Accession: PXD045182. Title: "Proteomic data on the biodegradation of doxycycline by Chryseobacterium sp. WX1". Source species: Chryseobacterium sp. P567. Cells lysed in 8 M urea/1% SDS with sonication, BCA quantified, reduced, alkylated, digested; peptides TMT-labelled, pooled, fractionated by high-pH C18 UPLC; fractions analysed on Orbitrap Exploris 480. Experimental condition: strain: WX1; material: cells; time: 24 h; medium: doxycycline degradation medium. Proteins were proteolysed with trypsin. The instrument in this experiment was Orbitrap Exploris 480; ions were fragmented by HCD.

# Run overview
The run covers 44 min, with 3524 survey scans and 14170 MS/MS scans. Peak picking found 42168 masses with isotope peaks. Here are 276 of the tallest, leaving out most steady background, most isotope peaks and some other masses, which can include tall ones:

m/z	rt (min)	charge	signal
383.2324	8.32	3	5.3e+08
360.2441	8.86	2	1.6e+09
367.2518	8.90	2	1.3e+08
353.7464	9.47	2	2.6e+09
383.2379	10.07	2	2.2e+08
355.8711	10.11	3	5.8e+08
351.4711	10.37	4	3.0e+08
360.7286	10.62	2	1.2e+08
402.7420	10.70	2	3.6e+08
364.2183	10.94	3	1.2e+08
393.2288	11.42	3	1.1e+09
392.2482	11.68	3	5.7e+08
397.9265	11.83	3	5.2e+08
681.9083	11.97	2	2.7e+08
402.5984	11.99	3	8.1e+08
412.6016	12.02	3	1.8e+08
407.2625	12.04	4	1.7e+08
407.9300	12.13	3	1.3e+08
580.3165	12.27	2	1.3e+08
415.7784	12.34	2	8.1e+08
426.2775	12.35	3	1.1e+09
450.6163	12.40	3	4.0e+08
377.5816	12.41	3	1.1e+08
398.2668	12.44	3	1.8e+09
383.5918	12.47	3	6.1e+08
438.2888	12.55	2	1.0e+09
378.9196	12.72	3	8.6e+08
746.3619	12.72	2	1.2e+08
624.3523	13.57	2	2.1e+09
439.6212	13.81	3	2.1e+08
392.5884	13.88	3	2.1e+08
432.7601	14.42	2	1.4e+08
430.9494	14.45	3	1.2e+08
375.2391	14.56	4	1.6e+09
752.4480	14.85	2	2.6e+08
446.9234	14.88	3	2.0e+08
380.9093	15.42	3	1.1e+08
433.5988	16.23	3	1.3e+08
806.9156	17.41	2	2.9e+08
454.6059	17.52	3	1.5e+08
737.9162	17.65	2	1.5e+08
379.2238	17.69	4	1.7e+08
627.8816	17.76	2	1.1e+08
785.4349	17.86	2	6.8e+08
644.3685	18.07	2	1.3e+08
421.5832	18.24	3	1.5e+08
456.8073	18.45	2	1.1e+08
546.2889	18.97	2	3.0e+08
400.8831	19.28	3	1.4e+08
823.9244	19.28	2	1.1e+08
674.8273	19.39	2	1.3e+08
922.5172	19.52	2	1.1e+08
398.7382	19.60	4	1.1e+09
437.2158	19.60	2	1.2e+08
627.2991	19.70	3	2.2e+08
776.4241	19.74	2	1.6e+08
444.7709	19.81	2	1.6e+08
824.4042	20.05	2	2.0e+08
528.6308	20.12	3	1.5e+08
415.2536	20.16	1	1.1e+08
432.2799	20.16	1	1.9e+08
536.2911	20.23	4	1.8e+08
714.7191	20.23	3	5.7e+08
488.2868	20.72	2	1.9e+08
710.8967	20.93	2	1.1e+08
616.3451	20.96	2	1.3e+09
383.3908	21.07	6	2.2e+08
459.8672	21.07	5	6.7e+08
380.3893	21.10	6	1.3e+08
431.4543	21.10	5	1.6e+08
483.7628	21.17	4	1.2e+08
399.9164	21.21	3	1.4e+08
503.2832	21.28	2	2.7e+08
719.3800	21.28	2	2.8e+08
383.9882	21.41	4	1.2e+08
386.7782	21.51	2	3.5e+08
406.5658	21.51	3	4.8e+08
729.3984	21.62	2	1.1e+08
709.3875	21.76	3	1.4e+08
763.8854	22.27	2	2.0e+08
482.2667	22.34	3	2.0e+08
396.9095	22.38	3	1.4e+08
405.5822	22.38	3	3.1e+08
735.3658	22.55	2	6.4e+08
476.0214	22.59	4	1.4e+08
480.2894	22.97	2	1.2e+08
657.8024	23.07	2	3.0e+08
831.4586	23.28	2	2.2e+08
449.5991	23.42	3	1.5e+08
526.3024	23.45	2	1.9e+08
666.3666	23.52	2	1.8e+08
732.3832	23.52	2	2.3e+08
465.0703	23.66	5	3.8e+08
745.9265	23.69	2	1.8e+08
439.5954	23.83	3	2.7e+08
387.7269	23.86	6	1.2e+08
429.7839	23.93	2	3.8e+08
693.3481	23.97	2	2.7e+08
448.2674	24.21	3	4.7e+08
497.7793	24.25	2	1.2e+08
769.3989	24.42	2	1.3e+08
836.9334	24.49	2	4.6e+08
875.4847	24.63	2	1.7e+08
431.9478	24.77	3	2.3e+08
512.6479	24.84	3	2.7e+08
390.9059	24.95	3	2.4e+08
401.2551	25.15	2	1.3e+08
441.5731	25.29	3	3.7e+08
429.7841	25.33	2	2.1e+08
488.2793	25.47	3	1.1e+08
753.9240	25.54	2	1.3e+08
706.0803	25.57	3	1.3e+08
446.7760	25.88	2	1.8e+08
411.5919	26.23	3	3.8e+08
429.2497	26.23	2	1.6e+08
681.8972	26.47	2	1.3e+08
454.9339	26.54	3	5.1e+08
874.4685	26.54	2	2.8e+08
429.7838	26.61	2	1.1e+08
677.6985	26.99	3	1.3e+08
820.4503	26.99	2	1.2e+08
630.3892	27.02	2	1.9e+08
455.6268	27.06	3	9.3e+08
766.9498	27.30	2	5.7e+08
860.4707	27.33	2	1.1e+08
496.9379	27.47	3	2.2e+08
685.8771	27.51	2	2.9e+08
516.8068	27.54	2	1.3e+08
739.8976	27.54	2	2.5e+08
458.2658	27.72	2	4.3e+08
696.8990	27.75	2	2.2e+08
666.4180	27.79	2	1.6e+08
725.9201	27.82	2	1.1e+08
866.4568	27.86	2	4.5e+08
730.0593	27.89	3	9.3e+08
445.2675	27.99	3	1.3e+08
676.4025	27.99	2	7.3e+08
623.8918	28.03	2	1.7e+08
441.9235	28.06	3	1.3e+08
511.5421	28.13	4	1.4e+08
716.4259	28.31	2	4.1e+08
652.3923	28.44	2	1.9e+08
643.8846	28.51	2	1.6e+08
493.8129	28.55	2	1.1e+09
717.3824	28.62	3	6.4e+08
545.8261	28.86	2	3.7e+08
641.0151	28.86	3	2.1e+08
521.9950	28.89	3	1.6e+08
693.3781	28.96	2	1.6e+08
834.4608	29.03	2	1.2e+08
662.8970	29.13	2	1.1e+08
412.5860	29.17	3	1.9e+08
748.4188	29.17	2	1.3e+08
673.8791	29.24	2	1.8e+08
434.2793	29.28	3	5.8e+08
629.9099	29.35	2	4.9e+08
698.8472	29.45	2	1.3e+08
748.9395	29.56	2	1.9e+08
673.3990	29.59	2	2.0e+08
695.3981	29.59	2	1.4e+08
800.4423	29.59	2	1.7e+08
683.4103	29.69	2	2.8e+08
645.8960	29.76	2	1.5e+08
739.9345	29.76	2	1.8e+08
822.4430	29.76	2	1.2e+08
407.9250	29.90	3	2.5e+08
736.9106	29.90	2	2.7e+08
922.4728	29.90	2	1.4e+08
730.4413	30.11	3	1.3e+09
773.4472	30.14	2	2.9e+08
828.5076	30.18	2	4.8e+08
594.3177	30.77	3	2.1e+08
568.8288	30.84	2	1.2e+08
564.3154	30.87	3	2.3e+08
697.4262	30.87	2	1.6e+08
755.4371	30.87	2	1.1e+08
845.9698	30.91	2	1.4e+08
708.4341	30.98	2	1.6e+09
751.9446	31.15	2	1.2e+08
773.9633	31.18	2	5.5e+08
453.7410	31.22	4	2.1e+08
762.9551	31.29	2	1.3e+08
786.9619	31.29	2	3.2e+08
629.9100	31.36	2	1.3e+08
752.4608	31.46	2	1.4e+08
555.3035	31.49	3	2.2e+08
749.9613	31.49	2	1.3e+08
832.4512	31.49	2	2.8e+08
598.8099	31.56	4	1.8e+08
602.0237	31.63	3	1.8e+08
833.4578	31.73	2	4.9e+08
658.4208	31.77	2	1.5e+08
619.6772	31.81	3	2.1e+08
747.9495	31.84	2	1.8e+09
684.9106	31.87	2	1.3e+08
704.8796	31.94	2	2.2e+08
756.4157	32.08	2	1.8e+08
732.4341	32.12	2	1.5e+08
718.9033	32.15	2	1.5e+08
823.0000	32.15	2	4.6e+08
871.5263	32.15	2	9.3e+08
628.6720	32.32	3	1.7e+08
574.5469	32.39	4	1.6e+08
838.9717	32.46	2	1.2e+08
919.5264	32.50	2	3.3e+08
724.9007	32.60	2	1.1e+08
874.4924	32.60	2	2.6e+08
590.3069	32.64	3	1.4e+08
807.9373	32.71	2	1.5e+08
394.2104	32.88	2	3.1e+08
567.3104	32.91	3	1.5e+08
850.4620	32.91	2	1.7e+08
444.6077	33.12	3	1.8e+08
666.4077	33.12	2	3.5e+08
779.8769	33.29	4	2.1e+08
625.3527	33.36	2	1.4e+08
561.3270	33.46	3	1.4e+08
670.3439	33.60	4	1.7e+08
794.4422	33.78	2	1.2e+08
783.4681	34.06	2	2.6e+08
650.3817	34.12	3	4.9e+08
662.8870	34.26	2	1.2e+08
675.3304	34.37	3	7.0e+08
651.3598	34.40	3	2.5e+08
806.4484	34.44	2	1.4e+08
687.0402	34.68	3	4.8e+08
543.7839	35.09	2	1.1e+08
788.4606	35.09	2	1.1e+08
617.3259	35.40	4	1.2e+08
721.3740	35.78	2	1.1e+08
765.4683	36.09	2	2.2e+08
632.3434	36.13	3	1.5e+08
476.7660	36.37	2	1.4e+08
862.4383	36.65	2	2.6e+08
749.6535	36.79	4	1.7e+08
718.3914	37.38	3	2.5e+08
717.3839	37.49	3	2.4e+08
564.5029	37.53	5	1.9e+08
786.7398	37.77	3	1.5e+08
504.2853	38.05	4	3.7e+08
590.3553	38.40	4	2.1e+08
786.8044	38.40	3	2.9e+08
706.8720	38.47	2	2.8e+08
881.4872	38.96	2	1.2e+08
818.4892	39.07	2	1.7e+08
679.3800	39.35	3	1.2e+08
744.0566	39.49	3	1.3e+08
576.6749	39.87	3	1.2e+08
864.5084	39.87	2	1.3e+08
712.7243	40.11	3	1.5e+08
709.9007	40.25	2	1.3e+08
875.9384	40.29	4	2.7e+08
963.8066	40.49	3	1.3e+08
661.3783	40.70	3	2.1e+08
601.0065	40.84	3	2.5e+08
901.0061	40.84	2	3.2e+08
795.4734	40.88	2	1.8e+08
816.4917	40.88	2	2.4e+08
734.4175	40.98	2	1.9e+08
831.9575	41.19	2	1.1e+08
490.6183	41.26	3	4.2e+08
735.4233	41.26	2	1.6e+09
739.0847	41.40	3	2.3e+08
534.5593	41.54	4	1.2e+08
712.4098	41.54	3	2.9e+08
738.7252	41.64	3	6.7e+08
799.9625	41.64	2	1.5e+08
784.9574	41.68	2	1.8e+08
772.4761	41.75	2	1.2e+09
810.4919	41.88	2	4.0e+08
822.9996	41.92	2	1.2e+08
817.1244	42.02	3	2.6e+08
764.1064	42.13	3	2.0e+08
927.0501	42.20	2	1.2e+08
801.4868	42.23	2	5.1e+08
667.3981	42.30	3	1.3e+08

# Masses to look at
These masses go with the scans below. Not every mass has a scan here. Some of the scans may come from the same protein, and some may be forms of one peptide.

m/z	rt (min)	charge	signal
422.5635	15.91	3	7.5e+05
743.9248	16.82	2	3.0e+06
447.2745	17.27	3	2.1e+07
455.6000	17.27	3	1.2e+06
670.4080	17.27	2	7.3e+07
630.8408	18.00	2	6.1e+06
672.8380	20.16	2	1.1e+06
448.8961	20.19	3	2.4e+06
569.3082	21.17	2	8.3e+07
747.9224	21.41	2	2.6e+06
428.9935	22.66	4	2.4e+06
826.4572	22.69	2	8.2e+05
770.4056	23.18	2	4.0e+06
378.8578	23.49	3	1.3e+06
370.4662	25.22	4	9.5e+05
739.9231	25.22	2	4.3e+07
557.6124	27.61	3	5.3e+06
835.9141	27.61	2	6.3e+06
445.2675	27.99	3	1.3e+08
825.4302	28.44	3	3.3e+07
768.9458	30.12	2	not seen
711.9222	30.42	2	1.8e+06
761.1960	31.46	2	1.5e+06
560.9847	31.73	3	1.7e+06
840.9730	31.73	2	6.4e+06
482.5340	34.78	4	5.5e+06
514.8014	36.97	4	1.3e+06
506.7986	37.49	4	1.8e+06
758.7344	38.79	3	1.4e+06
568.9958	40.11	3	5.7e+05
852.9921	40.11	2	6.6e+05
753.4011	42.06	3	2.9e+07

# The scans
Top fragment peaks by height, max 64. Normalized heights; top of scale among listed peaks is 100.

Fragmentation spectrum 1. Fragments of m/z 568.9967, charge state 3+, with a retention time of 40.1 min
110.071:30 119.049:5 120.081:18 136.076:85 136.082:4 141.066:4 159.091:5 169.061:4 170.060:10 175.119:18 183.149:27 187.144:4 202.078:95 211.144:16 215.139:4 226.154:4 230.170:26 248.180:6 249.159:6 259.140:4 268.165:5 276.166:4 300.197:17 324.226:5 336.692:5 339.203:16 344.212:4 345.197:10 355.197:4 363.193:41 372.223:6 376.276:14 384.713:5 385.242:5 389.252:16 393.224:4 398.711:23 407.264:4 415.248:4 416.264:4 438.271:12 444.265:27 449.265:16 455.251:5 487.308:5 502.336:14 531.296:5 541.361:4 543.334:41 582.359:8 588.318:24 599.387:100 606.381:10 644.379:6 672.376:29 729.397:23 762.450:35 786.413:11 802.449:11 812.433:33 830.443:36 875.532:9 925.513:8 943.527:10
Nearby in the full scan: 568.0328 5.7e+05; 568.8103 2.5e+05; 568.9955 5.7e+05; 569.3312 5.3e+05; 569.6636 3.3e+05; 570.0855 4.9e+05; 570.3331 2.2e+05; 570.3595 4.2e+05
Best match: (tmt)-DVVEGTLYPLLTR
Est. probability: 0.99
Source protein: PadR family transcriptional regulator (EU348_03805, A0A411DIY4, Chryseobacterium indologenes)
Explained peaks:
136.076  imm Y
175.119  y1
183.149  internal PL-CO
187.144  internal TL-CO
211.144  internal PL
215.139  internal TL
230.170  intact tag
259.140  y2-NH3
276.166  y2
300.197  y5++
324.226  internal PLL
345.197  b1
372.223  y3-NH3
389.252  y3
438.271  y7++
444.265  b2
502.336  y4
543.334  b3
582.359  y5-NH3
599.387  y5
644.379  a4
672.376  b4
729.397  b5
762.450  y6
802.449  a6
812.433  b6-H2O
830.443  b6
875.532  y7
925.513  b7-H2O
943.527  b7

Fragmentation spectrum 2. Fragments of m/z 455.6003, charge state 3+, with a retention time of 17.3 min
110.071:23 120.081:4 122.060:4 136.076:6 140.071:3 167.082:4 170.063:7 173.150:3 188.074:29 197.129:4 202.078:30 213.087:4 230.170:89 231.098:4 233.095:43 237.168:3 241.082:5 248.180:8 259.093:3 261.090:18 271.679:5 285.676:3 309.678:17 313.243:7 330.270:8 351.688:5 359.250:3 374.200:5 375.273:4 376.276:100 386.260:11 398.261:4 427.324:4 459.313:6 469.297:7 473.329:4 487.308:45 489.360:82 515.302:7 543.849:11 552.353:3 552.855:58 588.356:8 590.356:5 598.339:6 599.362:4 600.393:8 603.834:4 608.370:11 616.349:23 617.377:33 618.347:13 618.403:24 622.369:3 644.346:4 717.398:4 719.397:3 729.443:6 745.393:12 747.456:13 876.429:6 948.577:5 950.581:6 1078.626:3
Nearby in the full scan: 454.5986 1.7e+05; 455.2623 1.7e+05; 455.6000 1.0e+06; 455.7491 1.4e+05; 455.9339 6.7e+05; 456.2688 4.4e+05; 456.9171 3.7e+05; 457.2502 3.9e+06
Best match: MEK(tmt)EELK(tmt)
Est. probability: 0.99
Source protein: Class I SAM-dependent methyltransferase (EU348_08905, A0A411DLR3, Chryseobacterium indologenes)
Explained peaks:
230.170  intact tag
231.098  internal EE-CO
233.095  a2
241.082  internal EE-H2O
259.093  internal EE
261.090  b2
309.678  b3++
359.250  y1-NH3
374.200  b4++
376.276  y1
459.313  internal EK(tmt)-CO
469.297  internal EK(tmt)-H2O
487.308  internal EK(tmt)
489.360  y2
543.849  y5-H2O++
552.855  y5++
590.356  a3
598.339  internal EK(tmt)E-H2O
600.393  y3-H2O
608.370  y6-H2O++
616.349  internal EK(tmt)E
617.377  y6++
618.347  b3
618.403  y3
745.393  internal EK(tmt)EE
876.429  b5

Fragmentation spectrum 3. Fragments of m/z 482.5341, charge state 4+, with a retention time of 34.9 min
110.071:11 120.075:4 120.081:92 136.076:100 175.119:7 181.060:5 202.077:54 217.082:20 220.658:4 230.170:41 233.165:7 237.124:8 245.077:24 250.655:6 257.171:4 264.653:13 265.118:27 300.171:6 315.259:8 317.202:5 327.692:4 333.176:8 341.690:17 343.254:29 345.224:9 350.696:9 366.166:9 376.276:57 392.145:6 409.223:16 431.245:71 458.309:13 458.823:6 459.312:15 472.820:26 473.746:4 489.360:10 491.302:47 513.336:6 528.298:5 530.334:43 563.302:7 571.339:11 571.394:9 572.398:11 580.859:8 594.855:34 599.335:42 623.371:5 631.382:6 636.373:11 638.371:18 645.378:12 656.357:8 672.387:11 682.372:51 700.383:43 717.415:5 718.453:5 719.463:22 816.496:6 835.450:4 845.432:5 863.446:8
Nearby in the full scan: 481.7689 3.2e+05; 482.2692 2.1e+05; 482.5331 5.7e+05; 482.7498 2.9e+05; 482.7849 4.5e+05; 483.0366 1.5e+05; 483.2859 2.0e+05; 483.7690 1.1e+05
Best match: (tmt)-LPFK(tmt)DETFDK(tmt)
Est. probability: 0.98
Source protein: Class I SAM-dependent methyltransferase (EU348_08905, A0A411DLR3, Chryseobacterium indologenes)
Explained peaks:
120.081  imm F
230.170  intact tag
315.259  a1
343.254  b1
376.276  y1
472.820  b4++
491.302  y2
530.334  b5++
594.855  b6++
636.373  b7-H2O++
638.371  y3
645.378  b7++
717.415  internal PFK(tmt)D

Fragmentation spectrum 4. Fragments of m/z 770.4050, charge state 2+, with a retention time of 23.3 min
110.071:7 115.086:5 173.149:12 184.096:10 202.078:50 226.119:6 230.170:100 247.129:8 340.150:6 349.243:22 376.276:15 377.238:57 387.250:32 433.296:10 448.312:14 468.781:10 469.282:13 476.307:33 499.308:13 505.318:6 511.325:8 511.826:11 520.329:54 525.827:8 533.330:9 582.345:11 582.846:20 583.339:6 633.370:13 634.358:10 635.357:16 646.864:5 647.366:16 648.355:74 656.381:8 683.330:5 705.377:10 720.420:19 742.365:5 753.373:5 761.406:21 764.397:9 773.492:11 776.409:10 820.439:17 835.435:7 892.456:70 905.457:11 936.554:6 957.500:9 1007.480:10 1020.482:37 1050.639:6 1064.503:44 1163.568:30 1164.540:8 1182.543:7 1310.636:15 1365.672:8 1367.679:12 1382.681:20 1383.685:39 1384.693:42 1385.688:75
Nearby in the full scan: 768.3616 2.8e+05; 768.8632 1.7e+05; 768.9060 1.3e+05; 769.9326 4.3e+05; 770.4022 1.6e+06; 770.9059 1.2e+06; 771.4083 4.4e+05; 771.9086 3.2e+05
Best match: (tmt)-FVGDGAEDSGK(tmt)
Est. probability: 0.99
Source protein: NADH-quinone oxidoreductase subunit L (EG352_18970, A0A1Z3W8U3, Chryseobacterium indologenes)
Explained peaks:
230.170  intact tag
349.243  a1
376.276  y1
377.238  b1
433.296  y2
448.312  a2
476.307  b2
520.329  y3
533.330  b3
635.357  y4
648.355  b4
705.377  b5
761.406  prec-H2O++
764.397  y5
776.409  b6
835.435  y6
892.456  y7
905.457  b7
1007.480  y8
1020.482  b8
1064.503  y9
1163.568  y10
1164.540  b10

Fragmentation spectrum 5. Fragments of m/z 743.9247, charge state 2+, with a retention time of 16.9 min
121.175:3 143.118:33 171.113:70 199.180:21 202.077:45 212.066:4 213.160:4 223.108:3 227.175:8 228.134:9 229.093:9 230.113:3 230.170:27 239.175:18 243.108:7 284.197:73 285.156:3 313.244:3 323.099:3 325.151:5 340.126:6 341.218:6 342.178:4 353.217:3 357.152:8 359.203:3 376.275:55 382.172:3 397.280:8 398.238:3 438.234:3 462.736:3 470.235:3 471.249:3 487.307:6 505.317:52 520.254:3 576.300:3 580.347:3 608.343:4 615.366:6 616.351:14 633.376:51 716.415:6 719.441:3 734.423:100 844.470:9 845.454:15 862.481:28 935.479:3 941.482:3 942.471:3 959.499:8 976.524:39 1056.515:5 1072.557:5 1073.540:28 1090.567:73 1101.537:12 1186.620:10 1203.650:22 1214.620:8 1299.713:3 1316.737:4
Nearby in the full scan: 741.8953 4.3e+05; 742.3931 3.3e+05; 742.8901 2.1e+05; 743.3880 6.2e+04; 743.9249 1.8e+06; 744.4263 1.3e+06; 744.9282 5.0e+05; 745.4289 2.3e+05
Best match: AVIINNQTQEK(tmt)
Est. probability: 0.99
Source protein: Thioredoxin reductase (trxB, A0A411DKR9, Chryseobacterium indologenes)
Explained peaks:
143.118  a2
171.113  b2
199.180  internal II-CO
213.160  internal VI
227.175  internal II
228.134  internal IN
229.093  internal NN
230.113  internal QT
230.170  intact tag
243.108  internal NQ
284.197  b3
341.218  internal IIN
342.178  internal INN
357.152  internal NNQ
376.275  y1
397.280  b4
470.235  internal INNQ
487.307  y2-H2O
505.317  y2
608.343  b6-NH3
615.366  y3-H2O
616.351  y3-NH3
633.376  y3
716.415  y4-H2O
734.423  y4
844.470  y5-H2O
845.454  y5-NH3
862.481  y5
959.499  y6-NH3
976.524  y6
1072.557  y7-H2O
1073.540  y7-NH3
1090.567  y7
1186.620  y8-NH3
1203.650  y8
1299.713  y9-NH3
1316.737  y9

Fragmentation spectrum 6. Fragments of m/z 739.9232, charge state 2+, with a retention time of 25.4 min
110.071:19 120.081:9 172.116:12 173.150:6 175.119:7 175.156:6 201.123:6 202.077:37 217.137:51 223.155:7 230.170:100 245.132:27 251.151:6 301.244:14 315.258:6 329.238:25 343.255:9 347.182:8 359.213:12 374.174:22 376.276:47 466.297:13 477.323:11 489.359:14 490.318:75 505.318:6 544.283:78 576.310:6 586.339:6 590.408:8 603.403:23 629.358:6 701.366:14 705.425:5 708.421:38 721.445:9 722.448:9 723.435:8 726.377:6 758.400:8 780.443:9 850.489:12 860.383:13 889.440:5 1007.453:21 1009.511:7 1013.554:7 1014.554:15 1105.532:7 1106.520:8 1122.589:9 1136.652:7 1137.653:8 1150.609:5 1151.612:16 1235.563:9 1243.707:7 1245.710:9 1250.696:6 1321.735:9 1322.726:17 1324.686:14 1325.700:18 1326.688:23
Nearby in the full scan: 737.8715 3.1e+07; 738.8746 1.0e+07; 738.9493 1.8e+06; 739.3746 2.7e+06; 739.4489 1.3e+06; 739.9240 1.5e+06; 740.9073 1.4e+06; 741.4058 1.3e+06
Best match: (tmt)-VHYEMITK(tmt)
Est. probability: 0.99
Source protein: Thioredoxin reductase (trxB, A0A411DKR9, Chryseobacterium indologenes)
Explained peaks:
110.071  imm H
230.170  intact tag
301.244  a1
329.238  b1
376.276  y1
466.297  b2
477.323  y2
590.408  y3
629.358  b3
721.445  y4
758.400  b4
850.489  y5
889.440  b5
1013.554  y6
1150.609  y7

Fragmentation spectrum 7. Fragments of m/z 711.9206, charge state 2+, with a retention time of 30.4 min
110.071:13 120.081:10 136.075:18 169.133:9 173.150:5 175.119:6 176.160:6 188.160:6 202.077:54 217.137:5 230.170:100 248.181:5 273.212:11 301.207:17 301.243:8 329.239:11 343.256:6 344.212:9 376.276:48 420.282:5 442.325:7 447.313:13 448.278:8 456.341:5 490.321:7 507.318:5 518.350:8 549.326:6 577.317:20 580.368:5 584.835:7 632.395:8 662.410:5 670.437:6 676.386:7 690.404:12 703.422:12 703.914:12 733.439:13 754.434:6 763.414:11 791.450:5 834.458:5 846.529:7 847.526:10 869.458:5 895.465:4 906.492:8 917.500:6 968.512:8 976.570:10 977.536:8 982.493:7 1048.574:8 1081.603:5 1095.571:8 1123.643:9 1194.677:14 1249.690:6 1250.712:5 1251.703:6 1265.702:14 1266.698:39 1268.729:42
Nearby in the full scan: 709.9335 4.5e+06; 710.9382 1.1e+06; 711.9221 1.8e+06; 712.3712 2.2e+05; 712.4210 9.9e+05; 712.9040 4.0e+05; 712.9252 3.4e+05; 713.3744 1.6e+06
Best match: (tmt)-AFELTNAAK(tmt)
Est. probability: 0.99
Source protein: Efflux transporter outer membrane subunit (EG352_02415, A0A1Z3VZU9, Chryseobacterium indologenes)
Explained peaks:
120.081  imm F
230.170  intact tag
273.212  a1
301.207  b1
376.276  y1
420.282  a2
447.313  y2
448.278  b2
518.350  y3
549.326  a3
577.317  b3
632.395  y4
662.410  a4
690.404  b4
733.439  y5
791.450  b5
846.529  y6

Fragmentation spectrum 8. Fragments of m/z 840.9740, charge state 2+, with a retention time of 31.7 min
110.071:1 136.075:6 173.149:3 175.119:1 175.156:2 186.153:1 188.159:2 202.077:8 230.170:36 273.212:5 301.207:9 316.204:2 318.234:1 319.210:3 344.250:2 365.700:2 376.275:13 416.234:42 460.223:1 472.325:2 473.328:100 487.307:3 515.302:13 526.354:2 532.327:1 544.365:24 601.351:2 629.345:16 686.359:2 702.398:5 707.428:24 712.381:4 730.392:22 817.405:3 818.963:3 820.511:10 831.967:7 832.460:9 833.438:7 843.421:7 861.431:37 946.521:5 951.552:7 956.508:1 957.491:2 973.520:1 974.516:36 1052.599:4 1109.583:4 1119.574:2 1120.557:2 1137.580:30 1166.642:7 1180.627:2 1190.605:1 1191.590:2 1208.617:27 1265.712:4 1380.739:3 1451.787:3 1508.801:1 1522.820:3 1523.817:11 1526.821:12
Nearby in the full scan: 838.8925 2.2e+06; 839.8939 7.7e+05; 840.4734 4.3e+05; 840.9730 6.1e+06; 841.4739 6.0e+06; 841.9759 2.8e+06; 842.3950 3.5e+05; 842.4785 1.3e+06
Best match: (tmt)-ADVNTMIYAPK(tmt)
Est. probability: 0.99
Source protein: Large ribosomal subunit protein uL23 (rplW, A0A1N7MV07, Chryseobacterium gambrini)
Explained peaks:
136.075  imm Y
230.170  intact tag
273.212  a1
301.207  b1
376.275  y1
416.234  b2
460.223  internal NTMI
473.328  y2
487.307  a3
515.302  b3
526.354  y3-H2O
544.365  y3
601.351  a4
629.345  b4
702.398  a5
707.428  y4
712.381  b5-H2O
730.392  b5
820.511  y5
831.967  prec-H2O++
832.460  prec-NH3++
833.438  a6
843.421  b6-H2O
861.431  b6
946.521  a7
951.552  y6
956.508  b7-H2O
957.491  b7-NH3
974.516  b7
1052.599  y7
1109.583  a8
1119.574  b8-H2O
1120.557  b8-NH3
1137.580  b8
1166.642  y8
1180.627  a9
1190.605  b9-H2O
1191.590  b9-NH3
1208.617  b9
1265.712  y9
1380.739  y10

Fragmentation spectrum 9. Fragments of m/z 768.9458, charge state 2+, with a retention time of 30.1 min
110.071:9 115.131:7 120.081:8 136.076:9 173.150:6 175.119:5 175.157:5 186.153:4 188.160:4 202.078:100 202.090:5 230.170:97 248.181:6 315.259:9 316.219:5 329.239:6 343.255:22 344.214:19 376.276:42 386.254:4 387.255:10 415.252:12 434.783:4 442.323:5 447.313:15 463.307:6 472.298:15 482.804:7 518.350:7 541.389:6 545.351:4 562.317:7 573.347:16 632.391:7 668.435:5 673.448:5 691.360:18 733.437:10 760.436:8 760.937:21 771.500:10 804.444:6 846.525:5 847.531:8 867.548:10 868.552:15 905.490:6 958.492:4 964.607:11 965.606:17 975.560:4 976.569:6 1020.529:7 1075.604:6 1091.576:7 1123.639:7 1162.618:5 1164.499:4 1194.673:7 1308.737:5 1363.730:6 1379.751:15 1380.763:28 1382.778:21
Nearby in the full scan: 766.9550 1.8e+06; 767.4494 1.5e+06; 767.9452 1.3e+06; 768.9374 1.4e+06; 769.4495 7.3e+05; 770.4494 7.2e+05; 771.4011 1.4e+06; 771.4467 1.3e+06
Against scan 7, the neutral mass is about 114.05 Da heavier. Shared peaks include that scan's y1, y2, y3, y4, y5 and y6. Shifted by that mass: that scan's b1 to 415.252 (b2 here), b2 to 562.317 (b3 here), b3 to 691.360 (b4 here), b4 to 804.444 (b5 here), b5 to 905.490 (b6 here).
Best match: (tmt)-NAFELTNAAK(tmt)
Est. probability: 0.99
Source protein: Efflux transporter outer membrane subunit (EG352_02415, A0A1Z3VZU9, Chryseobacterium indologenes)
Explained peaks:
120.081  imm F
230.170  intact tag
316.219  a1
344.214  b1
376.276  y1
387.255  a2
415.252  b2
447.313  y2
518.350  y3
562.317  b3
632.391  y4
691.360  b4
733.437  y5
760.436  prec-NH3++
804.444  b5
846.525  y6
905.490  b6
975.560  y7

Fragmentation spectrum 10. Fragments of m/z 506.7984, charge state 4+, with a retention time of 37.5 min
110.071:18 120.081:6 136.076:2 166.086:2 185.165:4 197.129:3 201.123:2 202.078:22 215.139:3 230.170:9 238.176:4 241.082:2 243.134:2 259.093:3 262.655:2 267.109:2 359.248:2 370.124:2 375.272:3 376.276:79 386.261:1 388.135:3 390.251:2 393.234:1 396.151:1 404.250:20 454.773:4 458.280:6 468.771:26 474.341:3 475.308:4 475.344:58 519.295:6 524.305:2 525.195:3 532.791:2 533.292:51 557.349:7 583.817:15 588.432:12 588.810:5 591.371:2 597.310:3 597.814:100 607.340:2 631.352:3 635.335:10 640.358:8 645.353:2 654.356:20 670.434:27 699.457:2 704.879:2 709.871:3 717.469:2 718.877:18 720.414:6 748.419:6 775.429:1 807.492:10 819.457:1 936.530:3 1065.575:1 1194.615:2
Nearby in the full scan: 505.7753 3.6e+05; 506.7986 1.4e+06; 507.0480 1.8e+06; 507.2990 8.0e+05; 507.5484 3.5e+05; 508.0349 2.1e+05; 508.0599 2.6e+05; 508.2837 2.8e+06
Best match: (tmt)-IDVLHEEEIEIVK(tmt)
Est. probability: 0.99
Source protein: Small ribosomal subunit biogenesis GTPase RsgA (rsgA, A0A1Z3VZA3, Chryseobacterium indologenes)
Explained peaks:
110.071  imm H
215.139  internal EI-CO
230.170  intact tag
238.176  y2++
241.082  internal EE-H2O
243.134  internal EI
259.093  internal EE
267.109  internal HE
359.248  y1-NH3
370.124  internal EEE-H2O
376.276  y1
388.135  internal EEE
396.151  internal HEE
404.250  b5++
458.280  b2
468.771  b6++
475.344  y2
525.195  internal HEEE
533.292  b7++
557.349  b3
588.432  y3
588.810  b8-H2O++
597.814  b8++
645.353  b9-H2O++
654.356  b9++
670.434  b4
699.457  y4-H2O
709.871  b10-H2O++
717.469  y4
718.877  b10++
807.492  b5
936.530  b6
1065.575  b7
1194.615  b8

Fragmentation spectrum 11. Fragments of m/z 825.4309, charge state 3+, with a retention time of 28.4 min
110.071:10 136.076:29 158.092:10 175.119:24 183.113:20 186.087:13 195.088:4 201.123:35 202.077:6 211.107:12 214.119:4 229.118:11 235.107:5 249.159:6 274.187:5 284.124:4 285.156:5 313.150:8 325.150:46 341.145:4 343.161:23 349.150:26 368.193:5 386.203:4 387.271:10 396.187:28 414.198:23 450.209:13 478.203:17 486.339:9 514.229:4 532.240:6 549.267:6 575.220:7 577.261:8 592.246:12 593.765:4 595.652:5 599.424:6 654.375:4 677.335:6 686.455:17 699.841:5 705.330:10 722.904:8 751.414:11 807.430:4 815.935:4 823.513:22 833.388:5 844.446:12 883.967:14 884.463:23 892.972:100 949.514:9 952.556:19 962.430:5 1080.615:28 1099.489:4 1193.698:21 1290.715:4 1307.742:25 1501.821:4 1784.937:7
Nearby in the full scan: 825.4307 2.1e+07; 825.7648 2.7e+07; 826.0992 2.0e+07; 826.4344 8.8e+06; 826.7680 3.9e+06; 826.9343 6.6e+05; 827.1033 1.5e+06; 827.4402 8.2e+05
Best match: EVNAYIPGEGHNLQEHSIVLVR
Est. probability: 0.99
Source protein: Small ribosomal subunit protein uS12 (rpsL, A0A0N1KSB0, Chryseobacterium indologenes)
Explained peaks:
110.071  imm H
136.076  imm Y
158.092  y1-NH3
175.119  y1
186.087  internal NA
195.088  internal GH
201.123  a2
211.107  b2-H2O
214.119  internal VN
229.118  b2
235.107  internal AY
274.187  y2
284.124  internal PGE
285.156  internal VNA
325.150  b3-H2O
341.145  internal PGEG
343.161  b3
349.150  internal NAY
386.203  a4
387.271  y3
396.187  b4-H2O
414.198  b4
478.203  internal PGEGH
486.339  y4
549.267  a5
577.261  b5
592.246  internal PGEGHN
599.424  y5
654.375  y11++
686.455  y6
722.904  y12++
751.414  y13++
807.430  y14-NH3++
815.935  y14++
823.513  y7
844.446  y15++
883.967  y16-H2O++
884.463  y16-NH3++
892.972  y16++
949.514  y17++
952.556  y8
1080.615  y9
1193.698  y10
1290.715  y11-NH3
1307.742  y11
1501.821  y13
1784.937  y16

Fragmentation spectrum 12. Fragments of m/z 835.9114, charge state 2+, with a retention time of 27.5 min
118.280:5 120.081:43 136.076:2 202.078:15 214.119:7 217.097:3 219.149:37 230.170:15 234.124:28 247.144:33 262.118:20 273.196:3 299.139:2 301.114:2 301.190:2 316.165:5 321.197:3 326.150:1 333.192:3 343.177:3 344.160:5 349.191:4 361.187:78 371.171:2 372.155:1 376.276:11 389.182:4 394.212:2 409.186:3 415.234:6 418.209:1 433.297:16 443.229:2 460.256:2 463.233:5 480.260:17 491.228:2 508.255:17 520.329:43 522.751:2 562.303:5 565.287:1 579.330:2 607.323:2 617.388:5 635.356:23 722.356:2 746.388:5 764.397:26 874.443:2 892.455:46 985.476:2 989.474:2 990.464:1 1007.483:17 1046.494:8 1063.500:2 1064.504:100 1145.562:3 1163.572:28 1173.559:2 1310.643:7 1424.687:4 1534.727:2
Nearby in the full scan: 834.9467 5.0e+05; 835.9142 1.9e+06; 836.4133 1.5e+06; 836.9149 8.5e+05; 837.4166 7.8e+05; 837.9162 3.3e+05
Against scan 4, this peptide measures about 131.01 Da heavier. Shared peaks include that scan's y2, y3, y4, y5, y7, y8, y9 and y10. Shifted by that mass: that scan's b1 to 508.255 (b4 here), b2 to 607.323 (b5 here).
Best match: FVNFVGDGAEDSGK(tmt)
Est. probability: 0.99
Source protein: NADH-quinone oxidoreductase subunit L (EG352_18970, A0A1Z3W8U3, Chryseobacterium indologenes)
Explained peaks:
120.081  imm F
214.119  internal VN
219.149  a2
230.170  intact tag
234.124  internal NF-CO
247.144  b2
262.118  internal NF
301.114  internal GDGA
333.192  a3
343.177  b3-H2O
344.160  b3-NH3
361.187  b3
376.276  y1
418.209  internal NFVG
433.297  y2
460.256  internal VNFV
480.260  a4
491.228  b4-NH3
508.255  b4
520.329  y3
579.330  a5
607.323  b5
635.356  y4
746.388  y5-H2O
764.397  y5
874.443  y7-H2O
892.455  y7
989.474  y8-H2O
990.464  y8-NH3
1007.483  y8
1046.494  y9-H2O
1064.504  y9
1145.562  y10-H2O
1163.572  y10
1310.643  y11
1424.687  y12

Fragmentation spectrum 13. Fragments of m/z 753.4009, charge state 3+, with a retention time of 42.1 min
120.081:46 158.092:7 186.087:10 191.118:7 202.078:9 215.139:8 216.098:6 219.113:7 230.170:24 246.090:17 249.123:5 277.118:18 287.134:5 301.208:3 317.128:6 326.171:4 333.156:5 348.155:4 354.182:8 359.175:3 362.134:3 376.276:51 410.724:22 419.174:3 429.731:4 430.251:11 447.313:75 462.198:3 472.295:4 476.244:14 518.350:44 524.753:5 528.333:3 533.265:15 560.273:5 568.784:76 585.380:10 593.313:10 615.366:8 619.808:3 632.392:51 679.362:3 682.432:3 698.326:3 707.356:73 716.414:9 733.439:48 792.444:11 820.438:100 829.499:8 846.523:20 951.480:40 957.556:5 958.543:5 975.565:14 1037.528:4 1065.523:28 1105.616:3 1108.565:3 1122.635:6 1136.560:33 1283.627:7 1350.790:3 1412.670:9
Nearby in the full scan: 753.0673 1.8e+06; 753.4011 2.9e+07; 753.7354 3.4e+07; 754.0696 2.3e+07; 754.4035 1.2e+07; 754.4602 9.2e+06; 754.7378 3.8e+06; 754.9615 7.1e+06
Against scan 9, the neutral mass is about 721.30 Da heavier. Recurring here: scan 9's y1, y2, y3, y4, y5, y6 and y7. Moved by the same mass: that scan's b1 to 1065.523 (b7 here), b2 to 1136.560 (b8 here), b3 to 1283.627 (b9 here), b4 to 1412.670 (b10 here).
Best match: (tmt)-AEYNLMNAFELTNAAK(tmt)
Est. probability: 0.99
Source protein: a variant or close relative of Efflux transporter outer membrane subunit (EG352_02415, A0A1Z3VZU9, Chryseobacterium indologenes)
Explained peaks:
120.081  imm F
158.092  internal NA-CO
186.087  internal NA
191.118  internal AF-CO
215.139  internal LT
216.098  internal TN
219.113  internal AF
230.170  intact tag
246.090  internal MN
249.123  internal FE-CO
277.118  internal FE
287.134  internal TNA
301.208  b1
317.128  internal MNA
333.156  internal NAF
348.155  internal AFE
359.175  internal NLM
376.276  y1
430.251  b2
447.313  y2
462.198  internal NAFE
518.350  y3
593.313  b3
615.366  y4-NH3
632.392  y4
679.362  a4
707.356  b4
716.414  y5-NH3
733.439  y5
792.444  a5
820.438  b5
829.499  y6-NH3
846.523  y6
951.480  b6
957.556  y7-H2O
958.543  y7-NH3
975.565  y7
1037.528  a7
1065.523  b7
1105.616  y8-NH3
1108.565  a8
1122.635  y8
1136.560  b8
1283.627  b9
1412.670  b10

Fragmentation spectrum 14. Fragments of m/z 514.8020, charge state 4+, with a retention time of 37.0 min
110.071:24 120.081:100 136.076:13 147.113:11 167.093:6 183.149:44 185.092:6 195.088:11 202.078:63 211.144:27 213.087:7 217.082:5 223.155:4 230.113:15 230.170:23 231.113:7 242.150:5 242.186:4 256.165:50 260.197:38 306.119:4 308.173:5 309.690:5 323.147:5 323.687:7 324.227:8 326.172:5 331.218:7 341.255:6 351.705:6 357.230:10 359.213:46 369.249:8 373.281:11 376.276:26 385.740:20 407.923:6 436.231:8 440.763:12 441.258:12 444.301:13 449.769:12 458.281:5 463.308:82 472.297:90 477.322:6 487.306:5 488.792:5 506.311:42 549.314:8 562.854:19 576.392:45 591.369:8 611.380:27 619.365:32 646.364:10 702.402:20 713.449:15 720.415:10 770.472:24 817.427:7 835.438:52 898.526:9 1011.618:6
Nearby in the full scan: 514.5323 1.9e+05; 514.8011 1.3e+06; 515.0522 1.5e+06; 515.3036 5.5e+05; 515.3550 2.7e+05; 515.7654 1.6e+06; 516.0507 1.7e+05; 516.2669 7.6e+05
Best match: (tmt)-EIFTDPILQGHISK(tmt)
Est. probability: 0.99
Source protein: Efflux transporter outer membrane subunit (EG352_02415, A0A1Z3VZU9, Chryseobacterium indologenes)
Explained peaks:
110.071  imm H
120.081  imm F
167.093  internal GH-CO
183.149  internal PI-CO
185.092  internal DP-CO
195.088  internal GH
211.144  internal PI
213.087  internal DP
217.082  internal TD
223.155  y2-H2O++
230.170  intact tag
242.150  internal LQ
308.173  internal GHI
323.147  internal QGH
324.227  internal PIL
326.172  internal DPI
331.218  a1
357.230  y4++
359.213  b1
376.276  y1
385.740  y5++
407.923  y9+++
436.231  internal LQGH
440.763  y6-H2O++
441.258  y6-NH3++
444.301  a2
449.769  y6++
463.308  y2
472.297  b2
506.311  y7++
562.854  y8++
576.392  y3
591.369  a3
611.380  y9++
619.365  b3
646.364  internal PILQGH
702.402  b4-H2O
713.449  y4
720.415  b4
770.472  y5
817.427  b5-H2O
835.438  b5
898.526  y6
1011.618  y7

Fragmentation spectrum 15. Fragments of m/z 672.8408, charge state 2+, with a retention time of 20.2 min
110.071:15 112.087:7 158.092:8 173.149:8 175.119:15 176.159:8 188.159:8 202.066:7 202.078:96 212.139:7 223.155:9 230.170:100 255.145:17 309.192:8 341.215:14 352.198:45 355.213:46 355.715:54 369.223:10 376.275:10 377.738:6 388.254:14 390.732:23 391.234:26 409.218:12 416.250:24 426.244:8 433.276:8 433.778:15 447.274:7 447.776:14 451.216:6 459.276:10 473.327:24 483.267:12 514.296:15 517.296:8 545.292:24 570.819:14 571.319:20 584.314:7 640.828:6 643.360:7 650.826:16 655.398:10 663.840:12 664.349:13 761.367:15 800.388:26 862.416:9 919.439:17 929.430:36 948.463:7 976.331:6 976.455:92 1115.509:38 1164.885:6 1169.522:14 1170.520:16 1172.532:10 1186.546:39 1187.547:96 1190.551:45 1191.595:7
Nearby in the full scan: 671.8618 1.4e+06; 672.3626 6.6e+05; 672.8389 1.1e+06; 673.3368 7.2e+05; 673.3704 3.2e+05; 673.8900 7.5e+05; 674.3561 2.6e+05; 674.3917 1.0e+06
Best match: (tmt)-WEESTGGPPR
Est. probability: 0.95
Source protein: PadR family transcriptional regulator (EU348_03805, A0A411DIY4, Chryseobacterium indologenes)
Explained peaks:
112.087  imm R-NH3
158.092  y1-NH3
175.119  y1
230.170  intact tag
255.145  y2-NH3
352.198  y3-NH3
369.223  y3
388.254  a1
409.218  y4-NH3
416.250  b1
426.244  y4
483.267  y5
517.296  a2
545.292  b2
584.314  y6
663.840  prec-H2O++
761.367  b4
800.388  y8
862.416  b5
919.439  b6
929.430  y9
948.463  a7
976.455  b7

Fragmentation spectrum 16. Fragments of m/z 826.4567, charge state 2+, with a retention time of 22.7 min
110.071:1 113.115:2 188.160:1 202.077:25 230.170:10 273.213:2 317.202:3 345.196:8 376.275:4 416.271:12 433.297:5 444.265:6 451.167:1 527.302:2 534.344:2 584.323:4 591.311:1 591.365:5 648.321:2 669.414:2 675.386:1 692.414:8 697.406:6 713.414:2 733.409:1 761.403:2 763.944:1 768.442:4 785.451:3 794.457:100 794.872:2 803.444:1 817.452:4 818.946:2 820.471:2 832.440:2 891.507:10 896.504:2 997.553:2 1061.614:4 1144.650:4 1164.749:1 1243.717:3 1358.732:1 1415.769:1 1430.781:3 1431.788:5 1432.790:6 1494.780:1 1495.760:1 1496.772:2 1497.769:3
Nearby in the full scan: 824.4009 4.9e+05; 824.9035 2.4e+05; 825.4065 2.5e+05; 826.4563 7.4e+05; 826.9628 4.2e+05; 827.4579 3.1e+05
Best match: (tmt)-DVM(ox)GIAQTGTGK(tmt)
Est. probability: 0.99
Source protein: DEAD/DEAH box helicase (EU348_09465, A0A411DM06, Chryseobacterium indologenes)
Explained peaks:
230.170  intact tag
317.202  a1
345.196  b1
376.275  y1
416.271  a2
433.297  y2
444.265  b2
527.302  b3-CH4SO
534.344  y3
584.323  b4-CH4SO
591.365  y4
648.321  b4
675.386  y5-NH3
692.414  y5
697.406  b5-CH4SO
733.409  a5
761.403  b5
768.442  b6-CH4SO
794.457  prec-CH4SO++
803.444  y6-NH3
817.452  prec-H2O++
820.471  y6
832.440  b6
891.507  y7
896.504  b7-CH4SO
997.553  b8-CH4SO
1061.614  y9
1144.650  y10-CH4SO
1243.717  y11-CH4SO

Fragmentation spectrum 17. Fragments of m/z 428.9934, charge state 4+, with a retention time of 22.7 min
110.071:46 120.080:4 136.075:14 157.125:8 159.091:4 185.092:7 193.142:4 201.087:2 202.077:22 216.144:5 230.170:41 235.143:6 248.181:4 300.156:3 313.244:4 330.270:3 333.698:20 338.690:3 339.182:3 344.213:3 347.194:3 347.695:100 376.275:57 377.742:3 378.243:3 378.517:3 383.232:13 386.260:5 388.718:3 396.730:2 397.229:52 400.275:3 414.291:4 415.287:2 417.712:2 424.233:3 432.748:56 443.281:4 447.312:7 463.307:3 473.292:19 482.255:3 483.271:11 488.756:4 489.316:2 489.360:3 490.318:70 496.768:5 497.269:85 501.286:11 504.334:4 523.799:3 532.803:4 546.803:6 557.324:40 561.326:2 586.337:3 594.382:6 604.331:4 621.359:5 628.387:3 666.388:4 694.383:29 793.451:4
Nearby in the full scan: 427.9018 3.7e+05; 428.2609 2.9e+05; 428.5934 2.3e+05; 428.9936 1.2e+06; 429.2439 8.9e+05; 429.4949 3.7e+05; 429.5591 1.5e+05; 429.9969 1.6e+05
Best match: (tmt)-NVNHVAEVMNK(tmt)
Est. probability: 0.99
Source protein: PRTase ComF-like (EU348_14685, A0A411DPX1, Chryseobacterium indologenes)
Explained peaks:
110.071  imm H
201.087  internal AE
230.170  intact tag
300.156  internal VAE
338.690  b4-H2O++
339.182  b4-NH3++
344.213  b1
347.695  b4++
376.275  y1
388.718  b5-NH3++
397.229  b5++
415.287  a2
424.233  y9+++
432.748  b6++
443.281  b2
473.292  y2-NH3
488.756  b7-NH3++
490.318  y2
497.269  b7++
501.286  y7-H2O++
546.803  b8++
557.324  b3
604.331  y3-NH3
621.359  y3
666.388  a4
694.383  b4
793.451  b5

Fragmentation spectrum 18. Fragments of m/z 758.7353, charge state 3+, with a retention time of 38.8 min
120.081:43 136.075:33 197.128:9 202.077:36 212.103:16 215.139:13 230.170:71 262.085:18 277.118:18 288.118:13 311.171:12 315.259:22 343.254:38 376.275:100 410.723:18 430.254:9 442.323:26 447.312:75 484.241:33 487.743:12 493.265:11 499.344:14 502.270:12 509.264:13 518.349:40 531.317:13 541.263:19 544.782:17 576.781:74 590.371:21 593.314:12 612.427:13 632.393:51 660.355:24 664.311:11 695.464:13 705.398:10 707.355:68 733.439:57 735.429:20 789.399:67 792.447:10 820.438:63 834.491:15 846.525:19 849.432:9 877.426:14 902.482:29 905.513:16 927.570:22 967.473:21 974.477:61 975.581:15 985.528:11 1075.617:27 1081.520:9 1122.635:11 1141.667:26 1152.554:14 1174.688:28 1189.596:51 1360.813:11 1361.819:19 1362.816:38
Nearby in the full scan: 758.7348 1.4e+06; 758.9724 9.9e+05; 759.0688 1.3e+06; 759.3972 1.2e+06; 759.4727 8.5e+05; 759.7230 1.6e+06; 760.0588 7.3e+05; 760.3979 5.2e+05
Compared with scan 13, the neutral mass is about 16.00 Da heavier. Recurring here: that scan's b5, y1, y2, y3, y4, y5, y6 and y8. Moved by the same mass: that scan's b6 to 967.473, b7 to 1081.520, b8 to 1152.554.
Best match: (tmt)-AEYNLM(ox)NAFELTNAAK(tmt)
Est. probability: 0.99
Source protein: a variant or close relative of Efflux transporter outer membrane subunit (EG352_02415, A0A1Z3VZU9, Chryseobacterium indologenes)
Explained peaks:
120.081  imm F
136.075  imm Y
230.170  intact tag
376.275  y1
430.254  b2
447.312  y2
518.349  y3
593.314  b3
632.393  y4
707.355  b4
733.439  y5
792.447  a5
820.438  b5
846.525  y6
967.473  b6
1081.520  b7
1122.635  y8
1152.554  b8

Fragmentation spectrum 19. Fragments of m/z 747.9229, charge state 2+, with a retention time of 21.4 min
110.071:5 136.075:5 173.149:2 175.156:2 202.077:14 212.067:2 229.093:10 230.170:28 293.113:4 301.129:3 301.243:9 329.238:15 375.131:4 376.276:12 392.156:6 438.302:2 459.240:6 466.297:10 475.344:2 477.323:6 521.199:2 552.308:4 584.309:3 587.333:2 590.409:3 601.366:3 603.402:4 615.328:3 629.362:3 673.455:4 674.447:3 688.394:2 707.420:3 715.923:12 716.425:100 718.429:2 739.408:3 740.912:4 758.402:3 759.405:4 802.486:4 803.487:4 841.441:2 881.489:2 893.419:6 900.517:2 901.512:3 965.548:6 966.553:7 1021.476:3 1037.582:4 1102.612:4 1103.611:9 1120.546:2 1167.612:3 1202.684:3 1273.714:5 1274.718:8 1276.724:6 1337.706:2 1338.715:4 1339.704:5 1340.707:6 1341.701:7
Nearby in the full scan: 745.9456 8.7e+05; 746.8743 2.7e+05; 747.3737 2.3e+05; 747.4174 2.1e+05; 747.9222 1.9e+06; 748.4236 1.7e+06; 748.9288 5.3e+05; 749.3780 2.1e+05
Compared with scan 6, this peptide measures about 16.00 Da heavier. The peaks in common include that scan's b1, b2, b3, b4, y1, y2 and y3.
Best match: (tmt)-VHYEM(ox)ITK(tmt)
Est. probability: 0.99
Source protein: Thioredoxin reductase (trxB, A0A411DKR9, Chryseobacterium indologenes)
Explained peaks:
110.071  imm H
136.075  imm Y
230.170  intact tag
301.243  a1
329.238  b1
376.276  y1
438.302  a2
466.297  b2
477.323  y2
590.409  y3
601.366  a3
629.362  b3
715.923  prec-CH4SO++
739.408  prec-NH3++
758.402  b4
802.486  y5-CH4SO
803.487  y5-CH4SO isotope
841.441  b5-CH4SO
965.548  y6-CH4SO
1102.612  y7-CH4SO

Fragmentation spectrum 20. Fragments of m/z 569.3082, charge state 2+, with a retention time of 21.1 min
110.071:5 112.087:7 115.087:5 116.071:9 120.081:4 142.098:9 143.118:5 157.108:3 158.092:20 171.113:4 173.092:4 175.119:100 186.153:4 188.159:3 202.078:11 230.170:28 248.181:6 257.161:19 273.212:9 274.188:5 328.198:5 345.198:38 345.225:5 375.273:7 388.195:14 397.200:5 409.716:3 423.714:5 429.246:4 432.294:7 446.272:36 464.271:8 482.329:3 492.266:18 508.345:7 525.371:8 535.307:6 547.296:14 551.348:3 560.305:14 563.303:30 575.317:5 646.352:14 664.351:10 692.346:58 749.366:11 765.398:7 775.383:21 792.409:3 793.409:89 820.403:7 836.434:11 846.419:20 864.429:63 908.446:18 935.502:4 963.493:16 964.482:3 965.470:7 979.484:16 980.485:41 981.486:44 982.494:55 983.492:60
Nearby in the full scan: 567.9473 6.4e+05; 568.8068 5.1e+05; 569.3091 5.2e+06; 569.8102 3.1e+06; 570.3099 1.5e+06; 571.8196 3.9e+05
Best match: (tmt)-DFAETAVR
Est. probability: 0.99
Source protein: CoA pyrophosphatase (EG352_20410, A0A4U8VTJ2, Chryseobacterium indologenes)
Explained peaks:
112.087  imm R-NH3
120.081  imm F
143.118  internal AV-CO
157.108  y1-H2O
158.092  y1-NH3
171.113  internal AV
173.092  internal TA
175.119  y1
230.170  intact tag
257.161  y2-NH3
274.188  y2
328.198  y3-NH3
345.198  b1
345.225  y3
429.246  y4-NH3
446.272  y4
464.271  a2
492.266  b2
535.307  a3
560.305  prec-H2O++
563.303  b3
575.317  y5
646.352  y6
664.351  a4
692.346  b4
775.383  b5-H2O
836.434  a6
846.419  b6-H2O
864.429  b6
935.502  a7
963.493  b7

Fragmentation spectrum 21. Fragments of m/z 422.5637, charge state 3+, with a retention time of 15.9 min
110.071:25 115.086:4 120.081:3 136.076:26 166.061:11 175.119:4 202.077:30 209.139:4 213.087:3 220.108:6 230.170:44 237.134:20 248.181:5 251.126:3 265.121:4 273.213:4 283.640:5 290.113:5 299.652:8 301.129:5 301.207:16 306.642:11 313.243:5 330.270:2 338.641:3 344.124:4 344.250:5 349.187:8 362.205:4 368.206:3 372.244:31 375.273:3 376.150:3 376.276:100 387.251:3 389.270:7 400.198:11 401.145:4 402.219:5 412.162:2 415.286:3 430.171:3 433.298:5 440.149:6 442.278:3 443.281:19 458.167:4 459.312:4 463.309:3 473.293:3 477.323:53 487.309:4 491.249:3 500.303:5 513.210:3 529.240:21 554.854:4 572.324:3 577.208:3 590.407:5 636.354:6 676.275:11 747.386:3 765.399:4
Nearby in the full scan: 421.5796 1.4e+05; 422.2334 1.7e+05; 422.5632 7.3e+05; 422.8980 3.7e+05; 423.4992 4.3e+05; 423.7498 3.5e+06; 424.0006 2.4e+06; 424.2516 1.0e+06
Relative to scan 19, the neutral mass is about 229.16 Da lighter. Recurring here: scan 19's y1, y2 and y3. Shifted by that mass: scan 19's b2 to 237.134, b3 to 400.198, b4 to 529.240.
Best match: VHYEM(ox)ITK(tmt)
Est. probability: 0.99
Source protein: Thioredoxin reductase (trxB, A0A411DKR9, Chryseobacterium indologenes)
Explained peaks:
110.071  imm H
136.076  imm Y
209.139  a2
230.170  intact tag
237.134  b2
265.121  b4++
301.129  internal HY
338.641  b5++
376.276  y1
400.198  b3
412.162  internal HYE-H2O
430.171  internal HYE
440.149  internal YEM(ox)
459.312  y2-H2O
477.323  y2
529.240  b4
577.208  internal HYEM(ox)
590.407  y3
676.275  b5

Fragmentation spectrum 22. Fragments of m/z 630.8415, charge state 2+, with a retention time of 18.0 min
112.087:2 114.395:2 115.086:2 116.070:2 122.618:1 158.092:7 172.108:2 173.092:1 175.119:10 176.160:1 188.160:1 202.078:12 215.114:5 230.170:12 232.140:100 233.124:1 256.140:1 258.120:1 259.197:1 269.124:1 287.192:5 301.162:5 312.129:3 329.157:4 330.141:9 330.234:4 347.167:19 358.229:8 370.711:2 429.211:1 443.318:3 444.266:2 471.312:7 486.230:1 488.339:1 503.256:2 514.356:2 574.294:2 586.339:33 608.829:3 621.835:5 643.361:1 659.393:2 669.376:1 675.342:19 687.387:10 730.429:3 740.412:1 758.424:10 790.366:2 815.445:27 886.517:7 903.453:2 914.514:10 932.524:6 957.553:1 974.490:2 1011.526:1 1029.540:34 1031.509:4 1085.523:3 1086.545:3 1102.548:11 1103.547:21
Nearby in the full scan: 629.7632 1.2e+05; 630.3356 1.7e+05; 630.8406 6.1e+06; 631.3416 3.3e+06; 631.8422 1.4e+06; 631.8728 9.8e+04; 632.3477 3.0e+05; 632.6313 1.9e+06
Best match: (tmt)-GALDTAGVN(deam)GR
Est. probability: 0.99
Source protein: Small ribosomal subunit protein uS12 (rpsL, A0A0N1KSB0, Chryseobacterium indologenes)
Explained peaks:
112.087  imm R-NH3
158.092  y1-NH3
173.092  internal TA
175.119  y1
215.114  y2-NH3
230.170  intact tag
232.140  y2
259.197  a1
287.192  b1
329.157  y3-H2O
330.141  y3-NH3
330.234  a2
347.167  y3
358.229  b2
429.211  y4-NH3
443.318  a3
471.312  b3
486.230  y5-NH3
503.256  y5
574.294  y6
586.339  b4
621.835  prec-H2O++
659.393  a5
669.376  b5-H2O
675.342  y7
687.387  b5
730.429  a6
740.412  b6-H2O
758.424  b6
790.366  y8
815.445  b7
886.517  a8
903.453  y9
914.514  b8
974.490  y10
1011.526  b9-H2O
1029.540  b9

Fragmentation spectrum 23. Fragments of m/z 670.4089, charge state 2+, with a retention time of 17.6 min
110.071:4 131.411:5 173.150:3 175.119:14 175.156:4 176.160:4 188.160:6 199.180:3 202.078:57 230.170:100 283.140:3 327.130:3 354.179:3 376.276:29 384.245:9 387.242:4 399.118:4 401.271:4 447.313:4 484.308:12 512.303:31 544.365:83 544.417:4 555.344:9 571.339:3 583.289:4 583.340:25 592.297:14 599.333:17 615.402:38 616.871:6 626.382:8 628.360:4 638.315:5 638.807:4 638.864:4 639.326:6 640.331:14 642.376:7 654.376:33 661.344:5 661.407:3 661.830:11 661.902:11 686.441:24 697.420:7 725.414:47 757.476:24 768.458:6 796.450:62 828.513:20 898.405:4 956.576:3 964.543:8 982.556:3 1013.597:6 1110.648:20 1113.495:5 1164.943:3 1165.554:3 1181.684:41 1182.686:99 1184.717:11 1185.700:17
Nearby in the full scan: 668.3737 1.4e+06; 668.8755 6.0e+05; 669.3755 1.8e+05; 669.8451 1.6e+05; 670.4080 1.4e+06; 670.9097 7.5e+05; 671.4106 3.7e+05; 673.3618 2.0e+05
Best match: (tmt)-PGQAAAAPAK(tmt)
Est. probability: 0.99
Source protein: Small ribosomal subunit protein uS12 (rpsL, A0A0N1KSB0, Chryseobacterium indologenes)
Explained peaks:
230.170  intact tag
376.276  y1
384.245  b2
447.313  y2
484.308  a3
512.303  b3
544.365  y3
555.344  a4
583.340  b4
615.402  y4
626.382  a5
654.376  b5
661.407  prec-H2O++
686.441  y5
697.420  a6
725.414  b6
757.476  y6
768.458  a7
796.450  b7
828.513  y7
956.576  y8
964.543  b9
1013.597  y9

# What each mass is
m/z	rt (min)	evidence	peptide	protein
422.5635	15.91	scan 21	VHYEM(ox)ITK(tmt)	trxB
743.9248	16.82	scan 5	AVIINNQTQEK(tmt)	trxB
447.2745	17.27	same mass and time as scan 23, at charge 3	(tmt)-PGQAAAAPAK(tmt)	rpsL
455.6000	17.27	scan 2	MEK(tmt)EELK(tmt)	Class I SAM-dependent methyltransferase (A0A411DLR3)
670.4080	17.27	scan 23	(tmt)-PGQAAAAPAK(tmt)	rpsL
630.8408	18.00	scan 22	(tmt)-GALDTAGVN(deam)GR	rpsL
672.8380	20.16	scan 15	(tmt)-WEESTGGPPR	PadR family transcriptional regulator (A0A411DIY4)
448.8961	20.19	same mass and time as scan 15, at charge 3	(tmt)-WEESTGGPPR	PadR family transcriptional regulator (A0A411DIY4)
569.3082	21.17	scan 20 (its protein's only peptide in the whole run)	(tmt)-DFAETAVR	CoA pyrophosphatase (A0A4U8VTJ2) (rests on one peptide)
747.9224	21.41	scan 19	(tmt)-VHYEM(ox)ITK(tmt)	trxB
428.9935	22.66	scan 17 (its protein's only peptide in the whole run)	(tmt)-NVNHVAEVMNK(tmt)	PRTase ComF-like (A0A411DPX1) (rests on one peptide)
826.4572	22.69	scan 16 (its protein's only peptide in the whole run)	(tmt)-DVM(ox)GIAQTGTGK(tmt)	DEAD/DEAH box helicase (A0A411DM06) (rests on one peptide)
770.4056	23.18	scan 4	(tmt)-FVGDGAEDSGK(tmt)	NADH-quinone oxidoreductase subunit L (A0A1Z3W8U3)
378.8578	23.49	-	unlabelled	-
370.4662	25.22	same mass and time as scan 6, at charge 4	(tmt)-VHYEMITK(tmt)	trxB
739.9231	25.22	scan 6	(tmt)-VHYEMITK(tmt)	trxB
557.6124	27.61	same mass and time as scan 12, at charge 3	FVNFVGDGAEDSGK(tmt)	NADH-quinone oxidoreductase subunit L (A0A1Z3W8U3)
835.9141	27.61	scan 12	FVNFVGDGAEDSGK(tmt)	NADH-quinone oxidoreductase subunit L (A0A1Z3W8U3)
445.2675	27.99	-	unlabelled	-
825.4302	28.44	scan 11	EVNAYIPGEGHNLQEHSIVLVR	rpsL
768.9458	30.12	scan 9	(tmt)-NAFELTNAAK(tmt)	Efflux transporter outer membrane subunit (A0A1Z3VZU9)
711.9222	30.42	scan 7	(tmt)-AFELTNAAK(tmt)	Efflux transporter outer membrane subunit (A0A1Z3VZU9)
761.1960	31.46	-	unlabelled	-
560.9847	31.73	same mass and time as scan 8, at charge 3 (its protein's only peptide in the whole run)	(tmt)-ADVNTMIYAPK(tmt)	rplW (rests on one peptide)
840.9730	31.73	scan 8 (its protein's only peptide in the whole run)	(tmt)-ADVNTMIYAPK(tmt)	rplW (rests on one peptide)
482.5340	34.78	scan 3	(tmt)-LPFK(tmt)DETFDK(tmt)	Class I SAM-dependent methyltransferase (A0A411DLR3)
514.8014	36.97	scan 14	(tmt)-EIFTDPILQGHISK(tmt)	Efflux transporter outer membrane subunit (A0A1Z3VZU9)
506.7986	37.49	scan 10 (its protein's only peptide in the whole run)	(tmt)-IDVLHEEEIEIVK(tmt)	rsgA (rests on one peptide)
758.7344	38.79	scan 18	(tmt)-AEYNLM(ox)NAFELTNAAK(tmt)	a variant or close relative of Efflux transporter outer membrane subunit (A0A1Z3VZU9)
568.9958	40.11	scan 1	(tmt)-DVVEGTLYPLLTR	PadR family transcriptional regulator (A0A411DIY4)
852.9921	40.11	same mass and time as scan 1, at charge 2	(tmt)-DVVEGTLYPLLTR	PadR family transcriptional regulator (A0A411DIY4)
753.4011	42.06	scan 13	(tmt)-AEYNLMNAFELTNAAK(tmt)	a variant or close relative of Efflux transporter outer membrane subunit (A0A1Z3VZU9)

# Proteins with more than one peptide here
- Scans 1 and 15: 2 peptides of PadR family transcriptional regulator (EU348_03805, A0A411DIY4, Chryseobacterium indologenes). These scans cover residues 43-55 and 66-75 of its 109 residues.
- Scans 2 and 3: 2 peptides of Class I SAM-dependent methyltransferase (EU348_08905, A0A411DLR3, Chryseobacterium indologenes). These scans cover residues 1-7 and 108-117 of its 216 residues.
- Scans 4 and 12: 2 peptides of NADH-quinone oxidoreductase subunit L (EG352_18970, A0A1Z3W8U3, Chryseobacterium indologenes). These scans cover residues 592-605 of its 637 residues.
- Scans 5, 6, 19 and 21: 2 peptides of Thioredoxin reductase (trxB, A0A411DKR9, Chryseobacterium indologenes). These scans cover residues 79-86 and 220-230 of its 314 residues.
- Scans 7, 9, 13, 14 and 18: 4 peptides of Efflux transporter outer membrane subunit (EG352_02415, A0A1Z3VZU9, Chryseobacterium indologenes) or of its close relatives.
- Scans 11, 22 and 23: 3 peptides of Small ribosomal subunit protein uS12 (rpsL, A0A0N1KSB0, Chryseobacterium indologenes). These scans cover residues 62-83, 100-110 and 124-133 of its 137 residues.